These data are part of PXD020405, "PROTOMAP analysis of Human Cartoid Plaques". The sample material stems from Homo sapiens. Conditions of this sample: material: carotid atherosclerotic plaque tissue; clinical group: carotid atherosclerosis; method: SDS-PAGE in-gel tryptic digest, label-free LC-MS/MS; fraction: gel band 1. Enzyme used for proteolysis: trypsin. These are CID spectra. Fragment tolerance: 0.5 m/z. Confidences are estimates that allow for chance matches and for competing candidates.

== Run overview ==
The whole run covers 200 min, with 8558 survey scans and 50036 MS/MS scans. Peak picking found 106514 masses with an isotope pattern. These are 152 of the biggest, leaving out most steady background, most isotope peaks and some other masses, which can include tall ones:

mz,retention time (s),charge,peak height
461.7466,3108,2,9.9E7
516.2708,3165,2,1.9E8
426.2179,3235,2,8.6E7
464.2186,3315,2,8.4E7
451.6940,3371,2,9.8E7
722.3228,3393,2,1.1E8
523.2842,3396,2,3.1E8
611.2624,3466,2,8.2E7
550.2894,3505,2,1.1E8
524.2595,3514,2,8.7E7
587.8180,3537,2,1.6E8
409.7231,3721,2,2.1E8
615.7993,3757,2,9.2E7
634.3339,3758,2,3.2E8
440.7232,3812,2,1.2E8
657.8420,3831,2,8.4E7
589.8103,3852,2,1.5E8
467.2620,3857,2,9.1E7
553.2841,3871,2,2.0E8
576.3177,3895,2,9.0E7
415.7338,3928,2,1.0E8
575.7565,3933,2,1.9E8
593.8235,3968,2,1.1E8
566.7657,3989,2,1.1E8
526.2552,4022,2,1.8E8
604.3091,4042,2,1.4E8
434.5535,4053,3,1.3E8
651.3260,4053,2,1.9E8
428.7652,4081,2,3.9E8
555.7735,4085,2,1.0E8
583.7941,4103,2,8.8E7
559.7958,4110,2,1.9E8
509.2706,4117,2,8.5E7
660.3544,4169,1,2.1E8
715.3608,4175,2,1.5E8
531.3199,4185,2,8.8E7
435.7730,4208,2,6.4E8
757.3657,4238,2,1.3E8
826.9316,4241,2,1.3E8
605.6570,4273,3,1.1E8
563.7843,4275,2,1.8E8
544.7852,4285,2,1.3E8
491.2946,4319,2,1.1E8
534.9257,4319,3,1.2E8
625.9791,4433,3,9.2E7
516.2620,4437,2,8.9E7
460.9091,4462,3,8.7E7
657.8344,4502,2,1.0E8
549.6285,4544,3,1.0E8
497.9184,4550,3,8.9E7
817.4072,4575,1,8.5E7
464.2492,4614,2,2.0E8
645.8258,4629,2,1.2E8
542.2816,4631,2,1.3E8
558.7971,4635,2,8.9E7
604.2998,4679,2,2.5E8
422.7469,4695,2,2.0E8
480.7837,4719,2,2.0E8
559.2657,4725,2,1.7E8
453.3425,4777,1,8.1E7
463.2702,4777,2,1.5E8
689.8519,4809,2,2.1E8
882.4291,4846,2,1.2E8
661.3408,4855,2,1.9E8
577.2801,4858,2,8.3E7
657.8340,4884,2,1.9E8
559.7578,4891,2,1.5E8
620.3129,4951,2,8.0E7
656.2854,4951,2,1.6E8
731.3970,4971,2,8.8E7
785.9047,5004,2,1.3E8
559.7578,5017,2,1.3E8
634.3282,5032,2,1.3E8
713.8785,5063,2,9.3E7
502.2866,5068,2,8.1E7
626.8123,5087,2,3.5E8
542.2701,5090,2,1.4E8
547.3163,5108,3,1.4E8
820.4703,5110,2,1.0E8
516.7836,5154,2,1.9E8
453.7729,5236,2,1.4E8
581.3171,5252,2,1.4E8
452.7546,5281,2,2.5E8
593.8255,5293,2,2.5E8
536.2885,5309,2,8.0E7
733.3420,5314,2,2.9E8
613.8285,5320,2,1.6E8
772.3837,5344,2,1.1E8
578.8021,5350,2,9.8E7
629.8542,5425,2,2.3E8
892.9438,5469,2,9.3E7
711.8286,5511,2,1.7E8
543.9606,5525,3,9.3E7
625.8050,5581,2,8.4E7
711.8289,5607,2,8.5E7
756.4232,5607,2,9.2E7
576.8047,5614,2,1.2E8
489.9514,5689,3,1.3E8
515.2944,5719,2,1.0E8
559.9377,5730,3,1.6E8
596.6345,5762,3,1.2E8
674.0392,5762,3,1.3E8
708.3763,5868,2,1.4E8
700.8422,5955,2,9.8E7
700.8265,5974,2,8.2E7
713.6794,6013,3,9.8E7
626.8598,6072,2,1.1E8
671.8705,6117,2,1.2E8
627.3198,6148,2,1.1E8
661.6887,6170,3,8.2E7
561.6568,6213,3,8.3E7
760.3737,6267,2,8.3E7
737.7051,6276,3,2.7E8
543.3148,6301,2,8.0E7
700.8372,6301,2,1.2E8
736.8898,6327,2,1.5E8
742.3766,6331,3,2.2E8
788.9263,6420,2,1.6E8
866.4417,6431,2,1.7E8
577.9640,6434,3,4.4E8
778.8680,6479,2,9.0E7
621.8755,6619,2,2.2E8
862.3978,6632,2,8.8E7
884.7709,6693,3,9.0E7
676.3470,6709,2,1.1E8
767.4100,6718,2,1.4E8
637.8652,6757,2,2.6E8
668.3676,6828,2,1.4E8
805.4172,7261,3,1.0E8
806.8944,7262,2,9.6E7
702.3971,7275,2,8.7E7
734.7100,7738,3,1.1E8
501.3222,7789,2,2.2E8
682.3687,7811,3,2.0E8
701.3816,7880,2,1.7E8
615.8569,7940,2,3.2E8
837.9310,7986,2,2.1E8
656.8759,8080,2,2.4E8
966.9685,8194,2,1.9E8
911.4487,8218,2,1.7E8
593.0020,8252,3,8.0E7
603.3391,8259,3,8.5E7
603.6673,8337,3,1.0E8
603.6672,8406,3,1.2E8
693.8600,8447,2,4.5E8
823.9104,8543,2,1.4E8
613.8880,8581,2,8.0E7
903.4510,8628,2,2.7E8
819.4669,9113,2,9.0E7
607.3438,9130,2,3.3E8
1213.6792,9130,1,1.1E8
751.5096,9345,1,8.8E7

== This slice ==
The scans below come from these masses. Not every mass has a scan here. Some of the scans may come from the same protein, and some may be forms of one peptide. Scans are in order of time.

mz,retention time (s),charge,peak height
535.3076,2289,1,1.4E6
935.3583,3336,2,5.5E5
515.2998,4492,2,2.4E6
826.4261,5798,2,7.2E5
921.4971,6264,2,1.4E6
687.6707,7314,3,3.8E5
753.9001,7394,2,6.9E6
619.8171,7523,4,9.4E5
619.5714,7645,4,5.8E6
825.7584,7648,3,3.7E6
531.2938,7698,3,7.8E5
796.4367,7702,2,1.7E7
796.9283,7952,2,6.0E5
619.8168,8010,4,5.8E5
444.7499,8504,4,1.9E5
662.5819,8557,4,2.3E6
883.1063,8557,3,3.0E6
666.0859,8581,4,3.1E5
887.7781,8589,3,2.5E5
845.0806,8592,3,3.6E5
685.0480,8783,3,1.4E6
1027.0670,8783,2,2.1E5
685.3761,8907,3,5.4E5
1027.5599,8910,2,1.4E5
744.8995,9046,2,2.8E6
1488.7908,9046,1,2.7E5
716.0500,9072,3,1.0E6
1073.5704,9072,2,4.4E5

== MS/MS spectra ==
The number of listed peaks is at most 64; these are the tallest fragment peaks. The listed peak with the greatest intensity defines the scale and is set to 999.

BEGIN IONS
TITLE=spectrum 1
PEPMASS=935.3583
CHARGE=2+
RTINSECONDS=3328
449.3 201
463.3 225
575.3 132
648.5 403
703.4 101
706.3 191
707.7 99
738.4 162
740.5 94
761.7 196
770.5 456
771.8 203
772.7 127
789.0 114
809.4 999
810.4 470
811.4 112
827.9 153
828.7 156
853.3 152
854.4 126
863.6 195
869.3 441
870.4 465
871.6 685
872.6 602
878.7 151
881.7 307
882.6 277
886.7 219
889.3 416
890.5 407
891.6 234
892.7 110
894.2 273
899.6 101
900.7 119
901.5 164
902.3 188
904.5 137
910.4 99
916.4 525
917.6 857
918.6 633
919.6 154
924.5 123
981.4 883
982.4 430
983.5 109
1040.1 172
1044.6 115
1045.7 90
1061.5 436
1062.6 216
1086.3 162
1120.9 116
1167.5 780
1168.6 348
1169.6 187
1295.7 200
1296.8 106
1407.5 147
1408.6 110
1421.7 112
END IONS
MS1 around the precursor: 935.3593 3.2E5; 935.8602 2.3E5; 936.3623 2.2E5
Fragment assignments: 449.3 [y_3 +NC[Carbamidomethyl]R] | 738.4 [y_5 +C[Carbamidomethyl]D[Methyl]] | 809.4 [y_6 +A] | 924.5 [y_7 +D] | 981.4 [y_8 +G] | 1167.5 [y_9 +W] | 1295.7 [y_10 +K] | 648.5 [y_10^2] | 770.5 [y_12^2 +ED] | 827.9 [y_13^2 +D] | 878.7 [y_14^2 +T] | 575.3 [b_5] | 703.4 [b_6 +K] | 889.3 [b_7 +W] | 1061.5 [b_9 +GD] | 1421.7 [b_12 +AC[Carbamidomethyl]D[Methyl]] | 810.4 [y_6 iso1] | 982.4 [y_8 iso1] | 1062.6 [b_9 iso1] | 1168.6 [y_9 iso1] | 1296.8 [y_10 iso1]
ID: NTDEDKWGDAC[Carbamidomethyl]D[Methyl]NC[Carbamidomethyl]R
Reliability: 0.60
Other possibilities: NTDEDKWGDAC[Carbamidomethyl]DNC[Carbamidomethyl]R[Methyl], 0.30
Too few site-determining ions to place the modification firmly.

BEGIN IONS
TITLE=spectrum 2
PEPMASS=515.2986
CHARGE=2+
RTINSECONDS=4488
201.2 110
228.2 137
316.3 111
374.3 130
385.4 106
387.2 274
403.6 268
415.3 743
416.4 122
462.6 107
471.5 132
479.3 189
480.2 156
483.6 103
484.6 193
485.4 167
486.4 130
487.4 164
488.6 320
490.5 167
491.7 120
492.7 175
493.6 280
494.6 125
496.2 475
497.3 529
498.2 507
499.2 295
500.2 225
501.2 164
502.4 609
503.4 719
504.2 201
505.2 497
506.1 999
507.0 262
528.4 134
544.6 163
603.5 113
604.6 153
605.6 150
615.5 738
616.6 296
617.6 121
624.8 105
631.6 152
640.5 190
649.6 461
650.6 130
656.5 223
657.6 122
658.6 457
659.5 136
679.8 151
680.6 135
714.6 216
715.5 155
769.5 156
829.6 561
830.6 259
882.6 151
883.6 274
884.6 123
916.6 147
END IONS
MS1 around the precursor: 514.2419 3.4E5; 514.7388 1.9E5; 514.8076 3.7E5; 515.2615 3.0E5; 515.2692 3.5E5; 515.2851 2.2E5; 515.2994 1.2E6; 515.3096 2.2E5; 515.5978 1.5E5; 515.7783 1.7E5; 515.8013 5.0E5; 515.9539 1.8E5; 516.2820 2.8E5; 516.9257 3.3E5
Fragment assignments: 374.3 [y_3 +QVK] | 502.4 [y_4 +Q] | 615.5 [y_5 +L] | 714.6 [y_6 +V] | 829.6 [y_7 +N[Deamidated]] | 916.6 [y_8 +S] | 201.2 [b_2 +LS] | 316.3 [b_3 +N[Deamidated]] | 415.3 [b_4 +V] | 528.4 [b_5 +L] | 656.5 [b_6 +Q] | 883.6 [b_8 +QV] | 228.2 [y_2-H2O] | 506.1 [prec-H2O^2] | 416.4 [b_4 iso1] | 616.6 [y_5 iso1] | 657.6 [b_6 iso1] | 830.6 [y_7 iso1] | 884.6 [b_8 iso1]
ID: LSN[Deamidated]VLQQVK
Reliability: 0.99

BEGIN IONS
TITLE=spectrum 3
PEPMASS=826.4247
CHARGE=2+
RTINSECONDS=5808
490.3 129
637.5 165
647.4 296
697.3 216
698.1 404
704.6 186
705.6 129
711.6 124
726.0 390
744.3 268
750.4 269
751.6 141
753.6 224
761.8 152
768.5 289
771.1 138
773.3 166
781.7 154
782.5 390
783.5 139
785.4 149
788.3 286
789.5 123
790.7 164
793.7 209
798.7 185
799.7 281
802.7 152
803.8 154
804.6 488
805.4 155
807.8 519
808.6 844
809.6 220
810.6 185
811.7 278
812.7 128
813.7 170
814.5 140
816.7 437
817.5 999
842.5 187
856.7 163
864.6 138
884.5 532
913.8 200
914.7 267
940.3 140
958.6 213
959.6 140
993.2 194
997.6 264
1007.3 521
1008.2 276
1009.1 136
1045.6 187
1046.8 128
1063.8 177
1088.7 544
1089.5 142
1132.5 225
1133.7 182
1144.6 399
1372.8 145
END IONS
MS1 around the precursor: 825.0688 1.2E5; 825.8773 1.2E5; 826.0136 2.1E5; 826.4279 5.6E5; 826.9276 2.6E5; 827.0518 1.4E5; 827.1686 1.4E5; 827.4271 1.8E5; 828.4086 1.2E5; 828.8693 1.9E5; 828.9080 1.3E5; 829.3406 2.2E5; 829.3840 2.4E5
Fragment assignments: 884.5 [y_7] | 997.6 [y_8 +L] | 1144.6 [y_9 +F] | 698.1 [y_11^2 +HL] | 768.5 [b_6] | 490.3 [b_4-H2O] | 637.5 [b_5-H2O] | 1372.8 [b_11-H2O] | 817.5 [prec-H2O^2]
ID: EQHLFLPFSYKN[Deamidated]K
Reliability: 0.55

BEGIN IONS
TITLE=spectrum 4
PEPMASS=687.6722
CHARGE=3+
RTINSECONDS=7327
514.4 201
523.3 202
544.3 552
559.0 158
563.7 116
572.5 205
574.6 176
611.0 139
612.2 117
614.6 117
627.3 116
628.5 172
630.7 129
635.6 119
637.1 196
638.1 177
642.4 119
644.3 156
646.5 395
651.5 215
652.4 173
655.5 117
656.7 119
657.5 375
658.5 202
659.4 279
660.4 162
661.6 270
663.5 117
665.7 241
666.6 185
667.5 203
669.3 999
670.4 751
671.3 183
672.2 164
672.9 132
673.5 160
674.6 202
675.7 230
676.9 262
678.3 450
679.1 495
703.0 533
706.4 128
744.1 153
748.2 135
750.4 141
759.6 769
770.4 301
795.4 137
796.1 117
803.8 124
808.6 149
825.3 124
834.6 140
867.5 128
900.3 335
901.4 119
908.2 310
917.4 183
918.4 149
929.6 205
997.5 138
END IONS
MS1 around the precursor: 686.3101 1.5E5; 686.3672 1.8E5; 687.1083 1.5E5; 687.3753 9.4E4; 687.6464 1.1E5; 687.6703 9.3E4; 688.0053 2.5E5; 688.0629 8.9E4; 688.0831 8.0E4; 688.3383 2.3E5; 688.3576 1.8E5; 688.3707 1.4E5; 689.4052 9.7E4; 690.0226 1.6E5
Fragment assignments: 544.3 [y_5] | 657.5 [y_6 +L] | 770.4 [y_7 +I] | 917.4 [y_8 +F] | 900.3 [y_16^2] | 997.5 [b_9] | 646.5 [b_11^2 +FF] | 703.0 [b_12^2 +I] | 759.6 [b_13^2 +L] | 929.6 [b_16^2 +PN[Deamidated]Q] | 658.5 [y_6 iso1]
ID: M[Oxidation]DYKGDATVFFILPN[Deamidated]QGK
Reliability: 0.35
Other possibilities: M[Oxidation]DYKGDATVFFILPNQ[Deamidated]GK, 0.20
Too few site-determining ions to place the modification firmly.

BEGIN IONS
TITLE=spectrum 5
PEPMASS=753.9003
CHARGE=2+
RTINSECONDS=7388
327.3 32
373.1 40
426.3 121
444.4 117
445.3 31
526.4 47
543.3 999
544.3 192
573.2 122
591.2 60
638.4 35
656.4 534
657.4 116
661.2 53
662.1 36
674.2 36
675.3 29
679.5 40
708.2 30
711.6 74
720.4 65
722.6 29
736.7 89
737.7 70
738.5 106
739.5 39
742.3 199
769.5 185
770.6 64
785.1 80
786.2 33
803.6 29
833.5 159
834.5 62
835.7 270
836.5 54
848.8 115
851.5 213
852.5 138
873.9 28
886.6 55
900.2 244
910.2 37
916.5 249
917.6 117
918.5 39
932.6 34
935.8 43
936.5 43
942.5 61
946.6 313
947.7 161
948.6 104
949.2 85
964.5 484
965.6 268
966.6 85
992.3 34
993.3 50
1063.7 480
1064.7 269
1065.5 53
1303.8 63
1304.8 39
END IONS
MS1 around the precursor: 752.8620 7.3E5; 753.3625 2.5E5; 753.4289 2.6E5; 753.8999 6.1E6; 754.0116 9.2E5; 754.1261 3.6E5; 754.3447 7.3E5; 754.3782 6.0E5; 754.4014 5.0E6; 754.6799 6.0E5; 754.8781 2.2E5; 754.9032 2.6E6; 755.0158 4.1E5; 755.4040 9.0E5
Fragment assignments: 543.3 [y_5] | 656.4 [y_6 +L] | 769.5 [y_7 +I] | 916.5 [y_8 +F] | 1063.7 [y_9 +F] | 444.4 [b_5] | 591.2 [b_6 +F] | 738.5 [b_7 +F] | 851.5 [b_8 +I] | 964.5 [b_9 +L] | 1303.8 [b_12 +PNQ] | 526.4 [y_5-NH3] | 638.4 [y_6-H2O] | 327.3 [b_4-H2O] | 426.3 [b_5-H2O] | 720.4 [b_7-H2O] | 833.5 [b_8-H2O] | 946.6 [b_9-H2O] | 445.3 [b_5 iso1] | 544.3 [y_5 iso1] | 657.4 [y_6 iso1] | 739.5 [b_7 iso1] | 770.6 [y_7 iso1] | 834.5 [b_8-H2O iso1] | 852.5 [b_8 iso1] | 917.6 [y_8 iso1] | 947.7 [b_9-H2O iso1] | 965.6 [b_9 iso1] | 1064.7 [y_9 iso1] | 1304.8 [b_12 iso1]
ID: GDATVFFILPNQGK
Reliability: 0.90

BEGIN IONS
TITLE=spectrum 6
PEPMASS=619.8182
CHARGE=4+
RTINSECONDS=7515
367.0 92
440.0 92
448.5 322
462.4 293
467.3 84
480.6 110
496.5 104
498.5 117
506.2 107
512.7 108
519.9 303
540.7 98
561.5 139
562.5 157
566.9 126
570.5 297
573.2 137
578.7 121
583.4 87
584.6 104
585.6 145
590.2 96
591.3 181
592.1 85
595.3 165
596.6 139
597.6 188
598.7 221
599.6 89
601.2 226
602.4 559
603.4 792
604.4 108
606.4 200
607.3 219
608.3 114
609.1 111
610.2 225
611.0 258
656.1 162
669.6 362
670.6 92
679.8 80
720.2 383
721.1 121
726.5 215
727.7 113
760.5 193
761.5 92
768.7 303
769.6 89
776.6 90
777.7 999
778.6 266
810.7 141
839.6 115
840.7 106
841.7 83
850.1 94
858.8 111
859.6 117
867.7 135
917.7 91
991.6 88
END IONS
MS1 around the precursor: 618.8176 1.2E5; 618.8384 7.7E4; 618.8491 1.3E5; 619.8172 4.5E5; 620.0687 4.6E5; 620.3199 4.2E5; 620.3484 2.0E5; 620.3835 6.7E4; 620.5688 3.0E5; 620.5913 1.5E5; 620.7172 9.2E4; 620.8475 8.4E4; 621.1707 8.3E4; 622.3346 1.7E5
Fragment assignments: 726.5 [y_6] | 839.6 [y_7 +L] | 591.3 [y_10^2 +TIQ] | 669.6 [y_12^2 +VG] | 720.2 [y_13^2 +T] | 760.5 [b_6] | 462.4 [b_7^2 +Y] | 519.9 [b_8^2 +D] | 595.3 [b_5-H2O or y_5-H2O] | 777.7 [y_14^2 or b_20^3] | 727.7 [y_6 iso1] | 761.5 [b_6 iso1]
ID: LFHTNFYDTVGTIQLIN[Deamidated]DHVK
Reliability: 0.80

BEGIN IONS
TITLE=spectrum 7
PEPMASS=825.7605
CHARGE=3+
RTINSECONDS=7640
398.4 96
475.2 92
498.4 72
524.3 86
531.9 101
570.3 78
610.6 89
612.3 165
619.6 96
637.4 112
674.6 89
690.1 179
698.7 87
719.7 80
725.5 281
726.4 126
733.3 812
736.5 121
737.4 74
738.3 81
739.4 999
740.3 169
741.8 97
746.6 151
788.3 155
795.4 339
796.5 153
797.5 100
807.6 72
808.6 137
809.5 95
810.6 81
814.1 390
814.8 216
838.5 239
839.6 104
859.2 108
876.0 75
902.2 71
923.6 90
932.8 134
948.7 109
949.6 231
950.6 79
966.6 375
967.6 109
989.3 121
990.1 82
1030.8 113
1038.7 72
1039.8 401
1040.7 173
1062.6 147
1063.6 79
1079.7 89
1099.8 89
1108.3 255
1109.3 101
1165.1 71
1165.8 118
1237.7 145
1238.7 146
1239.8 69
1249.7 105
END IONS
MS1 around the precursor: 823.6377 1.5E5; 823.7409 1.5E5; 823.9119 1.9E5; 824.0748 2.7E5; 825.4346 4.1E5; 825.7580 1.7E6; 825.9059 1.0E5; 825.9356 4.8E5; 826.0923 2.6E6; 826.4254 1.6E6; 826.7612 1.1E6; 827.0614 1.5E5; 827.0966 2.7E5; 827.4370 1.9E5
Fragment assignments: 498.4 [y_4] | 612.3 [y_5 +N] | 725.5 [y_6 +I] | 838.5 [y_7 +L] | 966.6 [y_8 +Q] | 1079.7 [y_9 +I] | 1237.7 [y_11 +GT] | 619.6 [y_11^2] | 719.7 [y_13^2 +TV] | 989.3 [y_17^2] | 1039.8 [y_18^2 +T] | 1108.3 [y_19^2 +H] | 739.4 [y_19^3] | 398.4 [b_3 +LFH] | 570.3 [b_9^2] | 1238.7 [b_10 +V] | 876.0 [b_15^2] | 932.8 [b_16^2 +I] | 1165.1 [b_20^2] | 690.1 [b_12-H2O^2] | 726.4 [y_6 iso1] | 839.6 [y_7 iso1] | 967.6 [y_8 iso1] | 1239.8 [b_10 iso1]
ID: LFHTNFYDTVGTIQLINDHVK
Reliability: 0.99

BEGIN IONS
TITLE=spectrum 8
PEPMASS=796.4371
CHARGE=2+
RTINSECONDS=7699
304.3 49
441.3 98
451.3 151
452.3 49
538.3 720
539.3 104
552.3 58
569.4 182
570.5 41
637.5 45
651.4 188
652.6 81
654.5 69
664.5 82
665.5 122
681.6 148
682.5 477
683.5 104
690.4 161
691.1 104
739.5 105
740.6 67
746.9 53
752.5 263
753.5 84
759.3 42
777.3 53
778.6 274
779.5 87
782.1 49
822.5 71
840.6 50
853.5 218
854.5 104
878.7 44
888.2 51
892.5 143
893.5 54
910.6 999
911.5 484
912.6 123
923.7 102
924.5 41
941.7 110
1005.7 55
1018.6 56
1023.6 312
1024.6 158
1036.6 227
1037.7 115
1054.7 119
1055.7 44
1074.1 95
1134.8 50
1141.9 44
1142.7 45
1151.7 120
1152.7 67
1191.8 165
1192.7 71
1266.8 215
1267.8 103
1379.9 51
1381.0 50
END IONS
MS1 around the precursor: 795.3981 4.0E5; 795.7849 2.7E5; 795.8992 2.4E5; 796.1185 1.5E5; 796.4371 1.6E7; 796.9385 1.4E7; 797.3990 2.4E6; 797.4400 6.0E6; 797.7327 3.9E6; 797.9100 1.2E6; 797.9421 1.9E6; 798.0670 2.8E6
Fragment assignments: 304.3 [y_2 +ER] | 451.3 [y_3 +F] | 538.3 [y_4 +S] | 651.4 [y_5 +I] | 752.5 [y_6 +T] | 853.5 [y_7 +T] | 910.6 [y_8 +G] | 1023.6 [y_9 +L] | 1151.7 [y_10 +Q] | 1266.8 [y_11 +D] | 1379.9 [y_12 +L] | 690.4 [y_12^2] | 746.9 [y_13^2 +L] | 441.3 [b_4] | 569.4 [b_5 +Q] | 682.5 [b_6 +L] | 739.5 [b_7 +G] | 840.6 [b_8 +T] | 1054.7 [b_10 +TI] | 1141.9 [b_11 +S] | 892.5 [y_8-H2O] | 1005.7 [y_9-H2O] | 681.6 [y_12-H2O^2] | 552.3 [b_5-NH3] | 664.5 [b_6-H2O] | 665.5 [b_6-NH3] | 822.5 [b_8-H2O] | 1036.6 [b_10-H2O] | 654.5 [a_6] | 452.3 [y_3 iso1] | 539.3 [y_4 iso1] | 570.5 [b_5 iso1] | 652.6 [y_5 iso1] | 683.5 [b_6 iso1] | 753.5 [y_6 iso1] | 854.5 [y_7 iso1] | 911.5 [y_8 iso1] | 1024.6 [y_9 iso1] | 1055.7 [b_10 iso1] | 1152.7 [y_10 iso1] | 1267.8 [y_11 iso1] | 1381.0 [y_12 iso1]
ID: VLLDQLGTTISFER
Reliability: 0.99

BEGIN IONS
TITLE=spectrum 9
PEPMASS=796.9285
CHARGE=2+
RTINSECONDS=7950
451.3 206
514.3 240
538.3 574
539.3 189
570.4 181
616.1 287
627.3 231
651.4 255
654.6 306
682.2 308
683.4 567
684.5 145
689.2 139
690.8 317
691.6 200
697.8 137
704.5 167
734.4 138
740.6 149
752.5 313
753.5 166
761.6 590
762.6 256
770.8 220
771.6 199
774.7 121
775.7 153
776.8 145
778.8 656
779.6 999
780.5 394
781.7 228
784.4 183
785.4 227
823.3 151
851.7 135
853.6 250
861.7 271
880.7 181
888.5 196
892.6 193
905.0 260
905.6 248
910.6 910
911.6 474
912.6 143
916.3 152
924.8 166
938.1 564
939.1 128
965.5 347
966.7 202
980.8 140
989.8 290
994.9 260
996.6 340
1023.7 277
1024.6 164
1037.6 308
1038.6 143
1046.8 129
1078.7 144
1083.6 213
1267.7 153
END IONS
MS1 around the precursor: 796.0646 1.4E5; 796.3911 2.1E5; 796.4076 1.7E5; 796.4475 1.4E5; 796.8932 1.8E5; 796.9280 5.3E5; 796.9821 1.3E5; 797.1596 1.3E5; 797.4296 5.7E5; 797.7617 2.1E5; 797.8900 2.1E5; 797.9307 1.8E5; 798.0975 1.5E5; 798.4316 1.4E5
Relative to scan 8, the neutral mass is about 0.98 Da heavier. The peaks in common include that scan's y_3, y_4, y_5, y_6, y_7, y_8, y_9 and y_12^2.
Fragment assignments: 451.3 [y_3 +FER] | 538.3 [y_4 +S] | 651.4 [y_5 +I] | 752.5 [y_6 +T] | 853.6 [y_7 +T] | 910.6 [y_8 +G] | 1023.7 [y_9 +L] | 1267.7 [y_11 +DQ[Deamidated]] | 690.8 [y_12^2 +L] | 570.4 [b_5] | 683.4 [b_6 +L] | 740.6 [b_7 +G] | 539.3 [y_4 iso1] | 684.5 [b_6 iso1] | 753.5 [y_6 iso1] | 911.6 [y_8 iso1] | 1024.6 [y_9 iso1]
ID: VLLDQ[Deamidated]LGTTISFER
Reliability: 0.95

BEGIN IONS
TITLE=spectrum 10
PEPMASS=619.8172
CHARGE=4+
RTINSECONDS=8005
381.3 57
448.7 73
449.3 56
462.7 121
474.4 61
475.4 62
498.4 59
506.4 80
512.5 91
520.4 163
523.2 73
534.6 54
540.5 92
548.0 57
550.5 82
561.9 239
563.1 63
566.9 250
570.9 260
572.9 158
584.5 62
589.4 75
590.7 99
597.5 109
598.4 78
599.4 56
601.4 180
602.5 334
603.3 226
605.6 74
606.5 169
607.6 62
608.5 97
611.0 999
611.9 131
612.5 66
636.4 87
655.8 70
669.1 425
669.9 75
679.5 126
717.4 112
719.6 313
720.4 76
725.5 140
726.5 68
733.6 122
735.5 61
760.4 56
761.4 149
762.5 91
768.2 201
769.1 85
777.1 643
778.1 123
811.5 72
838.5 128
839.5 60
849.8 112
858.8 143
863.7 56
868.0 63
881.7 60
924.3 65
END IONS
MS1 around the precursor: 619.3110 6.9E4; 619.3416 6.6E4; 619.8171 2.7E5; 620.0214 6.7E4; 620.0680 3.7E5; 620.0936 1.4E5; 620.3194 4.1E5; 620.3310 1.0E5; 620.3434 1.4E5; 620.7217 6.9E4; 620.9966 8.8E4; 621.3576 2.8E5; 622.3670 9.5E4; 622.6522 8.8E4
Relative to scan 7, this peptide measures about 0.98 Da heavier. Shared peaks include scan 7's y_4, y_6, y_7 and y_13^2.
Fragment assignments: 498.4 [y_4] | 725.5 [y_6 +IN] | 838.5 [y_7 +L] | 540.5 [y_9^2 +IQ] | 669.1 [y_12^2 +VGT] | 719.6 [y_13^2 +T] | 777.1 [y_14^2 +D] | 858.8 [y_15^2 +Y] | 572.9 [y_15^3] | 761.4 [b_6] | 462.7 [b_7^2 +Y] | 520.4 [b_8^2 +D] | 570.9 [b_9^2 +T] | 726.5 [y_6 iso1] | 762.5 [b_6 iso1] | 839.5 [y_7 iso1]
ID: LFHTN[Deamidated]FYDTVGTIQLINDHVK
Reliability: 0.85

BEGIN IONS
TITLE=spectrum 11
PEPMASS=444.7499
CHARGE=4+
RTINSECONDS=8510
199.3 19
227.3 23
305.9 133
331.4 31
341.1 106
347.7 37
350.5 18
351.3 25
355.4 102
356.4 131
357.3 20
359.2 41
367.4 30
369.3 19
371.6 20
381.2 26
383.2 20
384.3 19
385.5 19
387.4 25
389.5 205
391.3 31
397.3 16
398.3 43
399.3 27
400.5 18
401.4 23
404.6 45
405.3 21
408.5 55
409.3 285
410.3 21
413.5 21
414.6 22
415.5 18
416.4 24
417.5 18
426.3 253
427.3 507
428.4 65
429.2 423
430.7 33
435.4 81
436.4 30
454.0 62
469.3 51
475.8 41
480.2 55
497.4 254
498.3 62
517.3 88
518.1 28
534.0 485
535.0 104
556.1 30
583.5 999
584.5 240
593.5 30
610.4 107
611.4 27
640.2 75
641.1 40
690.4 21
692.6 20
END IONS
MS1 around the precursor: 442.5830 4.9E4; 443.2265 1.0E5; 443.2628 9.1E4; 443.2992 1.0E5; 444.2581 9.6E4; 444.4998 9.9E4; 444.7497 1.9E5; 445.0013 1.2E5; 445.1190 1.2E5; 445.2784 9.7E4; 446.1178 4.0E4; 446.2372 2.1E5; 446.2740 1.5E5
Fragment assignments: 497.4 [y_10^2] | 480.2 [b_5]
ID: APPTLLSTSSGGKSTITR isolated at M+2
Reliability: 0.55

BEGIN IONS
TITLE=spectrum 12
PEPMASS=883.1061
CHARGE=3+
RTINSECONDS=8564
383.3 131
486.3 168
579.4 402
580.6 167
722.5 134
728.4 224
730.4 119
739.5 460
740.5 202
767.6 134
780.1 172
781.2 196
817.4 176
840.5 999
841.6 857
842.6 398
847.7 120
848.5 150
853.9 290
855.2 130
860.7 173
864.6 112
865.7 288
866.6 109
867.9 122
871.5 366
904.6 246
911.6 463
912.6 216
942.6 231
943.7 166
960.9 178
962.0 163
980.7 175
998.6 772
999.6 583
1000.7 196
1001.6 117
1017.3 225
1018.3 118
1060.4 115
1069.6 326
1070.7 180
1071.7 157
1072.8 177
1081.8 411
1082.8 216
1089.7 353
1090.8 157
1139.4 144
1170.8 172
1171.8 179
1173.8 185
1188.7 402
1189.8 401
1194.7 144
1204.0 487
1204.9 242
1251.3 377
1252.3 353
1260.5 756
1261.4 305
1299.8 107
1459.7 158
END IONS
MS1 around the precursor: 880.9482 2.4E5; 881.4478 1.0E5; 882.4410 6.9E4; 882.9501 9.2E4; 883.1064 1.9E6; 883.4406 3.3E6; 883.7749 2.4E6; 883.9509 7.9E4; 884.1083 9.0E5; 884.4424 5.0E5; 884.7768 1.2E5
Fragment assignments: 383.3 [y_3 +VHK] | 579.4 [y_5 +PV] | 840.5 [y_7 +TC[Carbamidomethyl]] | 911.6 [y_8 +A] | 998.6 [y_9 +S] | 1069.6 [y_10 +A] | 1299.8 [y_12 +ET] | 1459.7 [y_13 +C[Carbamidomethyl]] | 730.4 [y_13^2] | 780.1 [y_14^2 +V] | 853.9 [y_15^2 +F] | 960.9 [y_17^2 +IT] | 1017.3 [y_18^2 +L] | 1081.8 [y_19^2 +E] | 1139.4 [y_20^2 +D] | 1204.0 [y_21^2 +E] | 1260.5 [y_22^2 +I] | 486.3 [b_4] | 728.4 [b_6 +EL] | 942.6 [b_8 +IT] | 1089.7 [b_9 +F] | 1188.7 [b_10 +V] | 1251.3 [b_22^2] | 980.7 [y_9-H2O] | 1194.7 [y_21-H2O^2] | 781.2 [b_13-H2O^2] | 1173.8 [b_21-H2O^2] | 739.5 [y_6 or b_12^2] | 1072.8 [y_19-H2O^2 or b_9-NH3] | 1170.8 [y_11 or b_10-H2O] | 580.6 [y_5 iso1] | 912.6 [y_8 iso1] | 943.7 [b_8 iso1] | 999.6 [y_9 iso1] | 1070.7 [y_10 iso1] | 1090.8 [b_9 iso1]
ID: KIEDELITFVC[Carbamidomethyl]ETASATC[Carbamidomethyl]PVVHK
Reliability: 0.99

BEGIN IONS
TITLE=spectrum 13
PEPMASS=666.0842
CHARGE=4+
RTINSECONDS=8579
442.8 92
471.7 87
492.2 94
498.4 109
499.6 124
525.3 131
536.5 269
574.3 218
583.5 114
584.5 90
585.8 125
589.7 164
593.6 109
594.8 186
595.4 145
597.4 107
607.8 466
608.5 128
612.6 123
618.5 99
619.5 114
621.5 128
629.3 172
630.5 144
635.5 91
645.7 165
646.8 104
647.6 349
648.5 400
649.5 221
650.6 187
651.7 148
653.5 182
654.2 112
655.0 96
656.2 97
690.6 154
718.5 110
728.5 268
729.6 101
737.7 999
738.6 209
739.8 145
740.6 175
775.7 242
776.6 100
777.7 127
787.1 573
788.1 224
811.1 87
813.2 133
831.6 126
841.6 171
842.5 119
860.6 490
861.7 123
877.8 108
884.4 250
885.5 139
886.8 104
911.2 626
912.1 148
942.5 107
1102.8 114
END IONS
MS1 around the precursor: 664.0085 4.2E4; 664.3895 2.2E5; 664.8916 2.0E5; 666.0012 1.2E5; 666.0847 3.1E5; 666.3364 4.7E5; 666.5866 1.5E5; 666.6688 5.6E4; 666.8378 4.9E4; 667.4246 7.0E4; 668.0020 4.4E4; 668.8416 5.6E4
Fragment assignments: 737.7 [y_13^2] | 787.1 [y_14^2 +V] | 860.6 [y_15^2 +F] | 911.2 [y_16^2 +T] | 607.8 [y_16^3] | 728.5 [b_6] | 841.6 [b_7 +I] | 942.5 [b_8 +T] | 729.6 [b_6 iso1] | 842.5 [b_7 iso1]
ID: KIEDELITFVC[Propionamide]ETASATC[Carbamidomethyl]PVVHK
Reliability: 0.35

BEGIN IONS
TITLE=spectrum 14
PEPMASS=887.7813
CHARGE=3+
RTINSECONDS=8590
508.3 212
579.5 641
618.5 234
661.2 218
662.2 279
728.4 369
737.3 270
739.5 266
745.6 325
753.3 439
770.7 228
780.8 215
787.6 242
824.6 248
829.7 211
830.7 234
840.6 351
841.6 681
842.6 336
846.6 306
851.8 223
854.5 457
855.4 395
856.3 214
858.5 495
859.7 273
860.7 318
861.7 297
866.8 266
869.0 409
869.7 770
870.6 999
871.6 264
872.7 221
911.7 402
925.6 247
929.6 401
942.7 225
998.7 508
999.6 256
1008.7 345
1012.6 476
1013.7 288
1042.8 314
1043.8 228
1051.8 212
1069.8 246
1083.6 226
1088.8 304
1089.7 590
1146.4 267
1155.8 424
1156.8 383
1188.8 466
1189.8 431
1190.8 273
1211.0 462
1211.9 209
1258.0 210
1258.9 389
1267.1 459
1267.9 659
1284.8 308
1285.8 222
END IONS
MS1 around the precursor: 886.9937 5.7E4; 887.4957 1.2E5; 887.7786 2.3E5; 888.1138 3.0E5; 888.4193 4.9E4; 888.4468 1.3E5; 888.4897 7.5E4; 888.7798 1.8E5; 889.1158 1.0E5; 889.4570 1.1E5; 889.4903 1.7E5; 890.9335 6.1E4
Against scan 12, this peptide measures about 14.03 Da heavier. Recurring here: scan 12's b_6, b_8, b_9, b_10, y_5, y_7, y_9 and y_10. Moved by the same mass, divided by the ion's charge: scan 12's y_15^2 to 860.7, y_19^2 to 1088.8, y_20^2 to 1146.4, y_21^2 to 1211.0, y_22^2 to 1267.1.
Fragment assignments: 579.5 [y_5] | 739.5 [y_6 +C[Carbamidomethyl]] | 840.6 [y_7 +T] | 998.7 [y_9 +SA] | 1069.8 [y_10 +A] | 860.7 [y_15^2] | 1088.8 [y_19^2] | 1146.4 [y_20^2 +D] | 1211.0 [y_21^2 +E] | 1267.1 [y_22^2 +I] | 728.4 [b_6] | 841.6 [b_7 +I] | 942.7 [b_8 +T] | 1089.7 [b_9 +F] | 1188.8 [b_10 +V] | 824.6 [b_7-NH3] | 925.6 [b_8-NH3] | 911.7 [b_16^2 or y_8] | 842.6 [b_7 iso1] | 999.6 [y_9 iso1]
ID: KIEDELITFVC[Carbamidomethyl]E[Methyl]TASATC[Carbamidomethyl]PVVHK
Reliability: 0.55

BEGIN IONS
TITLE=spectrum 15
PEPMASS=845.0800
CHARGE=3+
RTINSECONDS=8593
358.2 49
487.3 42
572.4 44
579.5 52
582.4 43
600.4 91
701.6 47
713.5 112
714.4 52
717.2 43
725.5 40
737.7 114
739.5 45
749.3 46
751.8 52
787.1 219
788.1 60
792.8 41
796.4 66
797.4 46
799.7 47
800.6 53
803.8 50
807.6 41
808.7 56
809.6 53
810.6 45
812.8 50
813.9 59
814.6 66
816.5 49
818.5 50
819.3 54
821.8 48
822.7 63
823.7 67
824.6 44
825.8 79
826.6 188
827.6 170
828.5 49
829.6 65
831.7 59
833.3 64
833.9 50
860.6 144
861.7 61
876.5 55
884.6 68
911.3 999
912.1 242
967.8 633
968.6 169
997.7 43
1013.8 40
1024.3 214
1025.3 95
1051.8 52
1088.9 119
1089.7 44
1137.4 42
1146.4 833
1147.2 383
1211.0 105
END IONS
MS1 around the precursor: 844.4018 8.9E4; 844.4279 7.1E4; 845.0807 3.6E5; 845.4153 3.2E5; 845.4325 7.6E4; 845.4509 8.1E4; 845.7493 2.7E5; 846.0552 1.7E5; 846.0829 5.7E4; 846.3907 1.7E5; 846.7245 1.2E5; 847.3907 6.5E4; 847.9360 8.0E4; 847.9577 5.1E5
Fragment assignments: 579.5 [y_5] | 739.5 [y_6 +C[Carbamidomethyl]] | 737.7 [y_13^2] | 787.1 [y_14^2 +V] | 860.6 [y_15^2 +F] | 911.3 [y_16^2 +T] | 967.8 [y_17^2 +I] | 1024.3 [y_18^2 +L] | 1088.9 [y_19^2 +E] | 1146.4 [y_20^2 +D] | 1211.0 [y_21^2 +E] | 358.2 [b_3 +IED] | 487.3 [b_4 +E] | 600.4 [b_5 +L] | 713.5 [b_6 +I] | 814.6 [b_7 +T] | 582.4 [b_5-H2O] | 714.4 [b_6 iso1]
ID: IEDELITFVC[Carbamidomethyl]E[Methyl]TASATC[Carbamidomethyl]PVVHK
Reliability: 0.70

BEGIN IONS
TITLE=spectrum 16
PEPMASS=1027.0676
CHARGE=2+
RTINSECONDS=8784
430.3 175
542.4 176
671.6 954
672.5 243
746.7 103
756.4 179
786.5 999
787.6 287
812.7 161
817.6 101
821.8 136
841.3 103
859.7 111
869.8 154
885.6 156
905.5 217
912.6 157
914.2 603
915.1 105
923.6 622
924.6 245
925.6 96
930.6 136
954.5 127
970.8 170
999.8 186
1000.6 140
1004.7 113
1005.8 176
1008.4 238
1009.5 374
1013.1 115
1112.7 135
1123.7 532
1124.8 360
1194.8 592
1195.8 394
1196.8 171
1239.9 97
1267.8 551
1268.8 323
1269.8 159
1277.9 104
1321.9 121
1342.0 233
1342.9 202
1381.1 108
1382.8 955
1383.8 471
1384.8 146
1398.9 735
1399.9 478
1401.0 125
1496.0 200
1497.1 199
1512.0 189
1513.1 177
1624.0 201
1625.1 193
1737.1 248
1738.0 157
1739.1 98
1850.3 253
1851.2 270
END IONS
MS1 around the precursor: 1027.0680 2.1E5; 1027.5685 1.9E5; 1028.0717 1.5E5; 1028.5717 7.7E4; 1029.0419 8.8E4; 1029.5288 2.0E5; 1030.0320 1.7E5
Fragment assignments: 671.6 [y_6] | 786.5 [y_7 +D] | 923.6 [y_8 +H] | 1123.7 [y_10 +SL] | 1194.8 [y_11 +A] | 1342.0 [y_12 +F] | 1398.9 [y_13 +G] | 1512.0 [y_14 +L] | 885.6 [y_16^2 +EE] | 914.2 [y_17^2 +G] | 970.8 [y_18^2 +L] | 542.4 [b_5] | 859.7 [b_8 +LGF] | 930.6 [b_9 +A] | 1267.8 [b_12 +SLH] | 1382.8 [b_13 +D] | 1496.0 [b_14 +L] | 1624.0 [b_15 +Q] | 1737.1 [b_16 +L] | 1850.3 [b_17 +L] | 912.6 [b_9-H2O] | 1112.7 [b_11-H2O] | 672.5 [y_6 iso1] | 787.6 [y_7 iso1] | 924.6 [y_8 iso1] | 1124.8 [y_10 iso1] | 1195.8 [y_11 iso1] | 1268.8 [b_12 iso1] | 1342.9 [y_12 iso1] | 1383.8 [b_13 iso1] | 1399.9 [y_13 iso1] | 1497.1 [b_14 iso1] | 1513.1 [y_14 iso1] | 1625.1 [b_15 iso1] | 1738.0 [b_16 iso1] | 1851.2 [b_17 iso1]
ID: ILGEELGFASLHDLQLLGK
Reliability: 0.99

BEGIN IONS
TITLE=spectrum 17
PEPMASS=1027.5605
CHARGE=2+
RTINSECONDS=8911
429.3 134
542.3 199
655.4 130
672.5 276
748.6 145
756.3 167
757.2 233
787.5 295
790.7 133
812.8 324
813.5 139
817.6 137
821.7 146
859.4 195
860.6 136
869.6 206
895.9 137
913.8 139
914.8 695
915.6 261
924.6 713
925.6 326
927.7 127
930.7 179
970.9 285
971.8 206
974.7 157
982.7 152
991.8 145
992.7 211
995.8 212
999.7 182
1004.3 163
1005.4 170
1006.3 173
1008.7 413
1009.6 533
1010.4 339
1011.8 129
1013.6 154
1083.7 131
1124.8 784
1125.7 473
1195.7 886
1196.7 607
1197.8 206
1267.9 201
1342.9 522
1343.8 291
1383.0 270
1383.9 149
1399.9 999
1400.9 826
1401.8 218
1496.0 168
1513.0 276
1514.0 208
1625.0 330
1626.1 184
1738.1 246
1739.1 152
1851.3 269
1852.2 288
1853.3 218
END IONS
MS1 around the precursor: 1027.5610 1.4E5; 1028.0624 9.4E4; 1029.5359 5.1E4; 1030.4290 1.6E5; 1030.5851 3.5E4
Against scan 16, the neutral mass is about 0.99 Da heavier. Shared peaks include scan 16's b_5, b_8, b_9, b_12 and b_13.
Fragment assignments: 672.5 [y_6] | 787.5 [y_7 +D] | 924.6 [y_8 +H] | 1124.8 [y_10 +SL] | 1195.7 [y_11 +A] | 1342.9 [y_12 +F] | 1399.9 [y_13 +G] | 1513.0 [y_14 +L] | 757.2 [y_14^2] | 821.7 [y_15^2 +E] | 914.8 [y_17^2 +GE] | 542.3 [b_5] | 655.4 [b_6 +L] | 859.4 [b_8 +GF] | 930.7 [b_9 +A] | 1267.9 [b_12 +SLH] | 1383.0 [b_13 +D] | 1625.0 [b_15 +LQ[Deamidated]] | 1738.1 [b_16 +L] | 869.6 [b_16^2] | 1851.3 [b_17 +L] | 999.7 [b_10-H2O] | 1496.0 [b_14 or y_14-NH3] | 860.6 [b_8 iso1] | 925.6 [y_8 iso1] | 1125.7 [y_10 iso1] | 1196.7 [y_11 iso1] | 1343.8 [y_12 iso1] | 1383.9 [b_13 iso1] | 1400.9 [y_13 iso1] | 1514.0 [y_14 iso1] | 1626.1 [b_15 iso1] | 1739.1 [b_16 iso1] | 1852.2 [b_17 iso1]
ID: ILGEELGFASLHDLQ[Deamidated]LLGK
Reliability: 0.98

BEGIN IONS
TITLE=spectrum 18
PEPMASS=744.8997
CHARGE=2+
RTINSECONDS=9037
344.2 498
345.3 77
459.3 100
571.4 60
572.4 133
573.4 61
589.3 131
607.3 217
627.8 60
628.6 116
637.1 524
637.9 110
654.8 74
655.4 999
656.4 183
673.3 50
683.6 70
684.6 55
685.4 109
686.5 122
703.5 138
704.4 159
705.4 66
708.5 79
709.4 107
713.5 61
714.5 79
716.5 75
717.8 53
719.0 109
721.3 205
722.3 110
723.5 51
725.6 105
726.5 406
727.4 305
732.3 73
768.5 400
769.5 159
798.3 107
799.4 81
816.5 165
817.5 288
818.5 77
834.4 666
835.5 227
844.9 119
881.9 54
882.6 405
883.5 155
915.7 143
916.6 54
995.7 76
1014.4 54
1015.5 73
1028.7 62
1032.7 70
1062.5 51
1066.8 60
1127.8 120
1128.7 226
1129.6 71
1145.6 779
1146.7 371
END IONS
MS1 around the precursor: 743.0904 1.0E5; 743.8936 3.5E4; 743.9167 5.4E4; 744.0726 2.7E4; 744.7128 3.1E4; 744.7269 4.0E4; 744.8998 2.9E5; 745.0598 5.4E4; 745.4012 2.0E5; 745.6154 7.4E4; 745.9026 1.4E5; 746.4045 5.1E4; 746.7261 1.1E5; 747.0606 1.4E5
Fragment assignments: 344.2 [y_3 +PEV] | 655.4 [y_6 +PTL] | 768.5 [y_7 +L] | 882.6 [y_8 +N] | 995.7 [y_9 +L] | 1066.8 [y_10 +A] | 607.3 [b_6] | 721.3 [b_7 +N] | 834.4 [b_8 +L] | 1032.7 [b_10 +PT] | 1145.6 [b_11 +L] | 589.3 [b_6-H2O] | 704.4 [b_7-NH3] | 816.5 [b_8-H2O] | 817.5 [b_8-NH3] | 1015.5 [b_10-NH3] | 1128.7 [b_11-NH3] | 656.4 [y_6 iso1] | 705.4 [b_7-NH3 iso1] | 722.3 [b_7 iso1] | 769.5 [y_7 iso1] | 818.5 [b_8-NH3 iso1] | 835.5 [b_8 iso1] | 883.5 [y_8 iso1] | 1129.6 [b_11-NH3 iso1] | 1146.7 [b_11 iso1]
ID: TSSFALNLPTLPEV
Reliability: 0.99

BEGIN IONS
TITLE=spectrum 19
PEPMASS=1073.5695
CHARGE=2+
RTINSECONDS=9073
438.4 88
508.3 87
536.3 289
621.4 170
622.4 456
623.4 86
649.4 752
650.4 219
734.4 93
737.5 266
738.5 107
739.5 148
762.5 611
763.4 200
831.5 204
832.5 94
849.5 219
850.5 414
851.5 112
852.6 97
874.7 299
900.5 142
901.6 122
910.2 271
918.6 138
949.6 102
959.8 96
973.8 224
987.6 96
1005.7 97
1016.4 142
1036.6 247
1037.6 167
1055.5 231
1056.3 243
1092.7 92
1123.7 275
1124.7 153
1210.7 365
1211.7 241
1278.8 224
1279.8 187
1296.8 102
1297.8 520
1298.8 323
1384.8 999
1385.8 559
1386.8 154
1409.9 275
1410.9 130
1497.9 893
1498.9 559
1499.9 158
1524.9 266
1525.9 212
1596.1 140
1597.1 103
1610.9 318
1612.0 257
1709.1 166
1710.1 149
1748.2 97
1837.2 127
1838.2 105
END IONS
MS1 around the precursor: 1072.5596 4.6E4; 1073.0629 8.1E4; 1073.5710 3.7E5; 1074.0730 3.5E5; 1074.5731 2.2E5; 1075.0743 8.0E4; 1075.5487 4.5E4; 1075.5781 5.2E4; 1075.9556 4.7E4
Fragment assignments: 438.4 [y_3 +QYK] | 622.4 [y_5 +AL] | 737.5 [y_6 +D] | 850.5 [y_7 +I] | 949.6 [y_8 +V] | 1036.6 [y_9 +S] | 1123.7 [y_10 +S] | 1210.7 [y_11 +S] | 1297.8 [y_12 +S] | 1384.8 [y_13 +S] | 1497.9 [y_14 +L] | 1610.9 [y_15 +L] | 874.7 [y_16^2 +H] | 959.8 [y_18^2 +VA] | 1016.4 [y_19^2 +I] | 536.3 [b_5] | 649.4 [b_6 +L] | 762.5 [b_7 +L] | 849.5 [b_8 +S] | 1296.8 [b_13] | 1409.9 [b_14 +I] | 1524.9 [b_15 +D] | 1596.1 [b_16 +A] | 1709.1 [b_17 +L] | 1837.2 [b_18 +Q] | 831.5 [b_8-H2O] | 918.6 [b_9-H2O] | 1005.7 [b_10-H2O] | 1092.7 [b_11-H2O] | 1278.8 [b_13-H2O] | 508.3 [a_5] | 621.4 [a_6] | 910.2 [y_17^2 or b_18-H2O^2] | 623.4 [y_5 iso1] | 650.4 [b_6 iso1] | 738.5 [y_6 iso1] | 763.4 [b_7 iso1] | 851.5 [y_7 iso1] | 1037.6 [y_9 iso1] | 1124.7 [y_10 iso1] | 1211.7 [y_11 iso1] | 1279.8 [b_13-H2O iso1] | 1298.8 [y_12 iso1] | 1385.8 [y_13 iso1] | 1410.9 [b_14 iso1] | 1498.9 [y_14 iso1] | 1525.9 [b_15 iso1] | 1597.1 [b_16 iso1] | 1612.0 [y_15 iso1] | 1710.1 [b_17 iso1] | 1838.2 [b_18 iso1]
ID: DIVAHLLSSSSSVIDALQYK
Reliability: 0.99

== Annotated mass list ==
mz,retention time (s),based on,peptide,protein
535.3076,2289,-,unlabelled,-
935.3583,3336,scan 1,NTDEDKWGDAC[Carbamidomethyl]D[Methyl]NC[Carbamidomethyl]R (site uncertain),COMP
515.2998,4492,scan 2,LSN[Deamidated]VLQQVK,APOB
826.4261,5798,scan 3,EQHLFLPFSYKN[Deamidated]K (uncertain),"APOB, if the peptide is right"
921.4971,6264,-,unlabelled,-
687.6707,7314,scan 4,M[Oxidation]DYKGDATVFFILPN[Deamidated]QGK (only a guess),"SERPINA4, if the peptide is right"
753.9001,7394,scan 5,GDATVFFILPNQGK,SERPINA4
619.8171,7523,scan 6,LFHTNFYDTVGTIQLIN[Deamidated]DHVK (uncertain),"SERPINA4, if the peptide is right"
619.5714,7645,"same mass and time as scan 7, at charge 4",LFHTNFYDTVGTIQLINDHVK,SERPINA4
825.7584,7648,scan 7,LFHTNFYDTVGTIQLINDHVK,SERPINA4
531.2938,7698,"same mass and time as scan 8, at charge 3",VLLDQLGTTISFER,APOB
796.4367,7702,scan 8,VLLDQLGTTISFER,APOB
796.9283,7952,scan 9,VLLDQ[Deamidated]LGTTISFER,APOB
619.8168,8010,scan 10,LFHTN[Deamidated]FYDTVGTIQLINDHVK,SERPINA4
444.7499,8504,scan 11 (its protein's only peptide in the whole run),APPTLLSTSSGGKSTITR isolated at M+2 (uncertain),"SMTN, if the peptide is right (rests on one peptide)"
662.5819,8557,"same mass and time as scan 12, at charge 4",KIEDELITFVC[Carbamidomethyl]ETASATC[Carbamidomethyl]PVVHK,COL14A1
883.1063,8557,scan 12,KIEDELITFVC[Carbamidomethyl]ETASATC[Carbamidomethyl]PVVHK,COL14A1
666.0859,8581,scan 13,KIEDELITFVC[Propionamide]ETASATC[Carbamidomethyl]PVVHK (only a guess),"COL14A1, if the peptide is right"
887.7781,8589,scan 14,KIEDELITFVC[Carbamidomethyl]E[Methyl]TASATC[Carbamidomethyl]PVVHK (uncertain),"COL14A1, if the peptide is right"
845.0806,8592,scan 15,IEDELITFVC[Carbamidomethyl]E[Methyl]TASATC[Carbamidomethyl]PVVHK (uncertain),"COL14A1, if the peptide is right"
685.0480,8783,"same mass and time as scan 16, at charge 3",ILGEELGFASLHDLQLLGK,APOB
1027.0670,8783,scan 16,ILGEELGFASLHDLQLLGK,APOB
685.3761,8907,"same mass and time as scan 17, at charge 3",ILGEELGFASLHDLQ[Deamidated]LLGK,APOB
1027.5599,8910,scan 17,ILGEELGFASLHDLQ[Deamidated]LLGK,APOB
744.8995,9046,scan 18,TSSFALNLPTLPEV,APOB
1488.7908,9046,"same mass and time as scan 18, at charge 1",TSSFALNLPTLPEV,APOB
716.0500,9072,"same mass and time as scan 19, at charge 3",DIVAHLLSSSSSVIDALQYK,APOB
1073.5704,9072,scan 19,DIVAHLLSSSSSVIDALQYK,APOB

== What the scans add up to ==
- Scans 2, 8, 9, 16, 17, 18 and 19: 5 peptides of Apolipoprotein B-100 (APOB, P04114). These scans cover residues 779-797, 2296-2309, 2377-2385, 3361-3380 and 3776-3789 of its 4563 residues. Scan 3 may belong here too.
- Scans 5, 7 and 10: 2 peptides of Kallistatin (SERPINA4, P29622). These scans cover residues 167-187 and 272-285 of its 427 residues. Scans 4 and 6 may belong here too.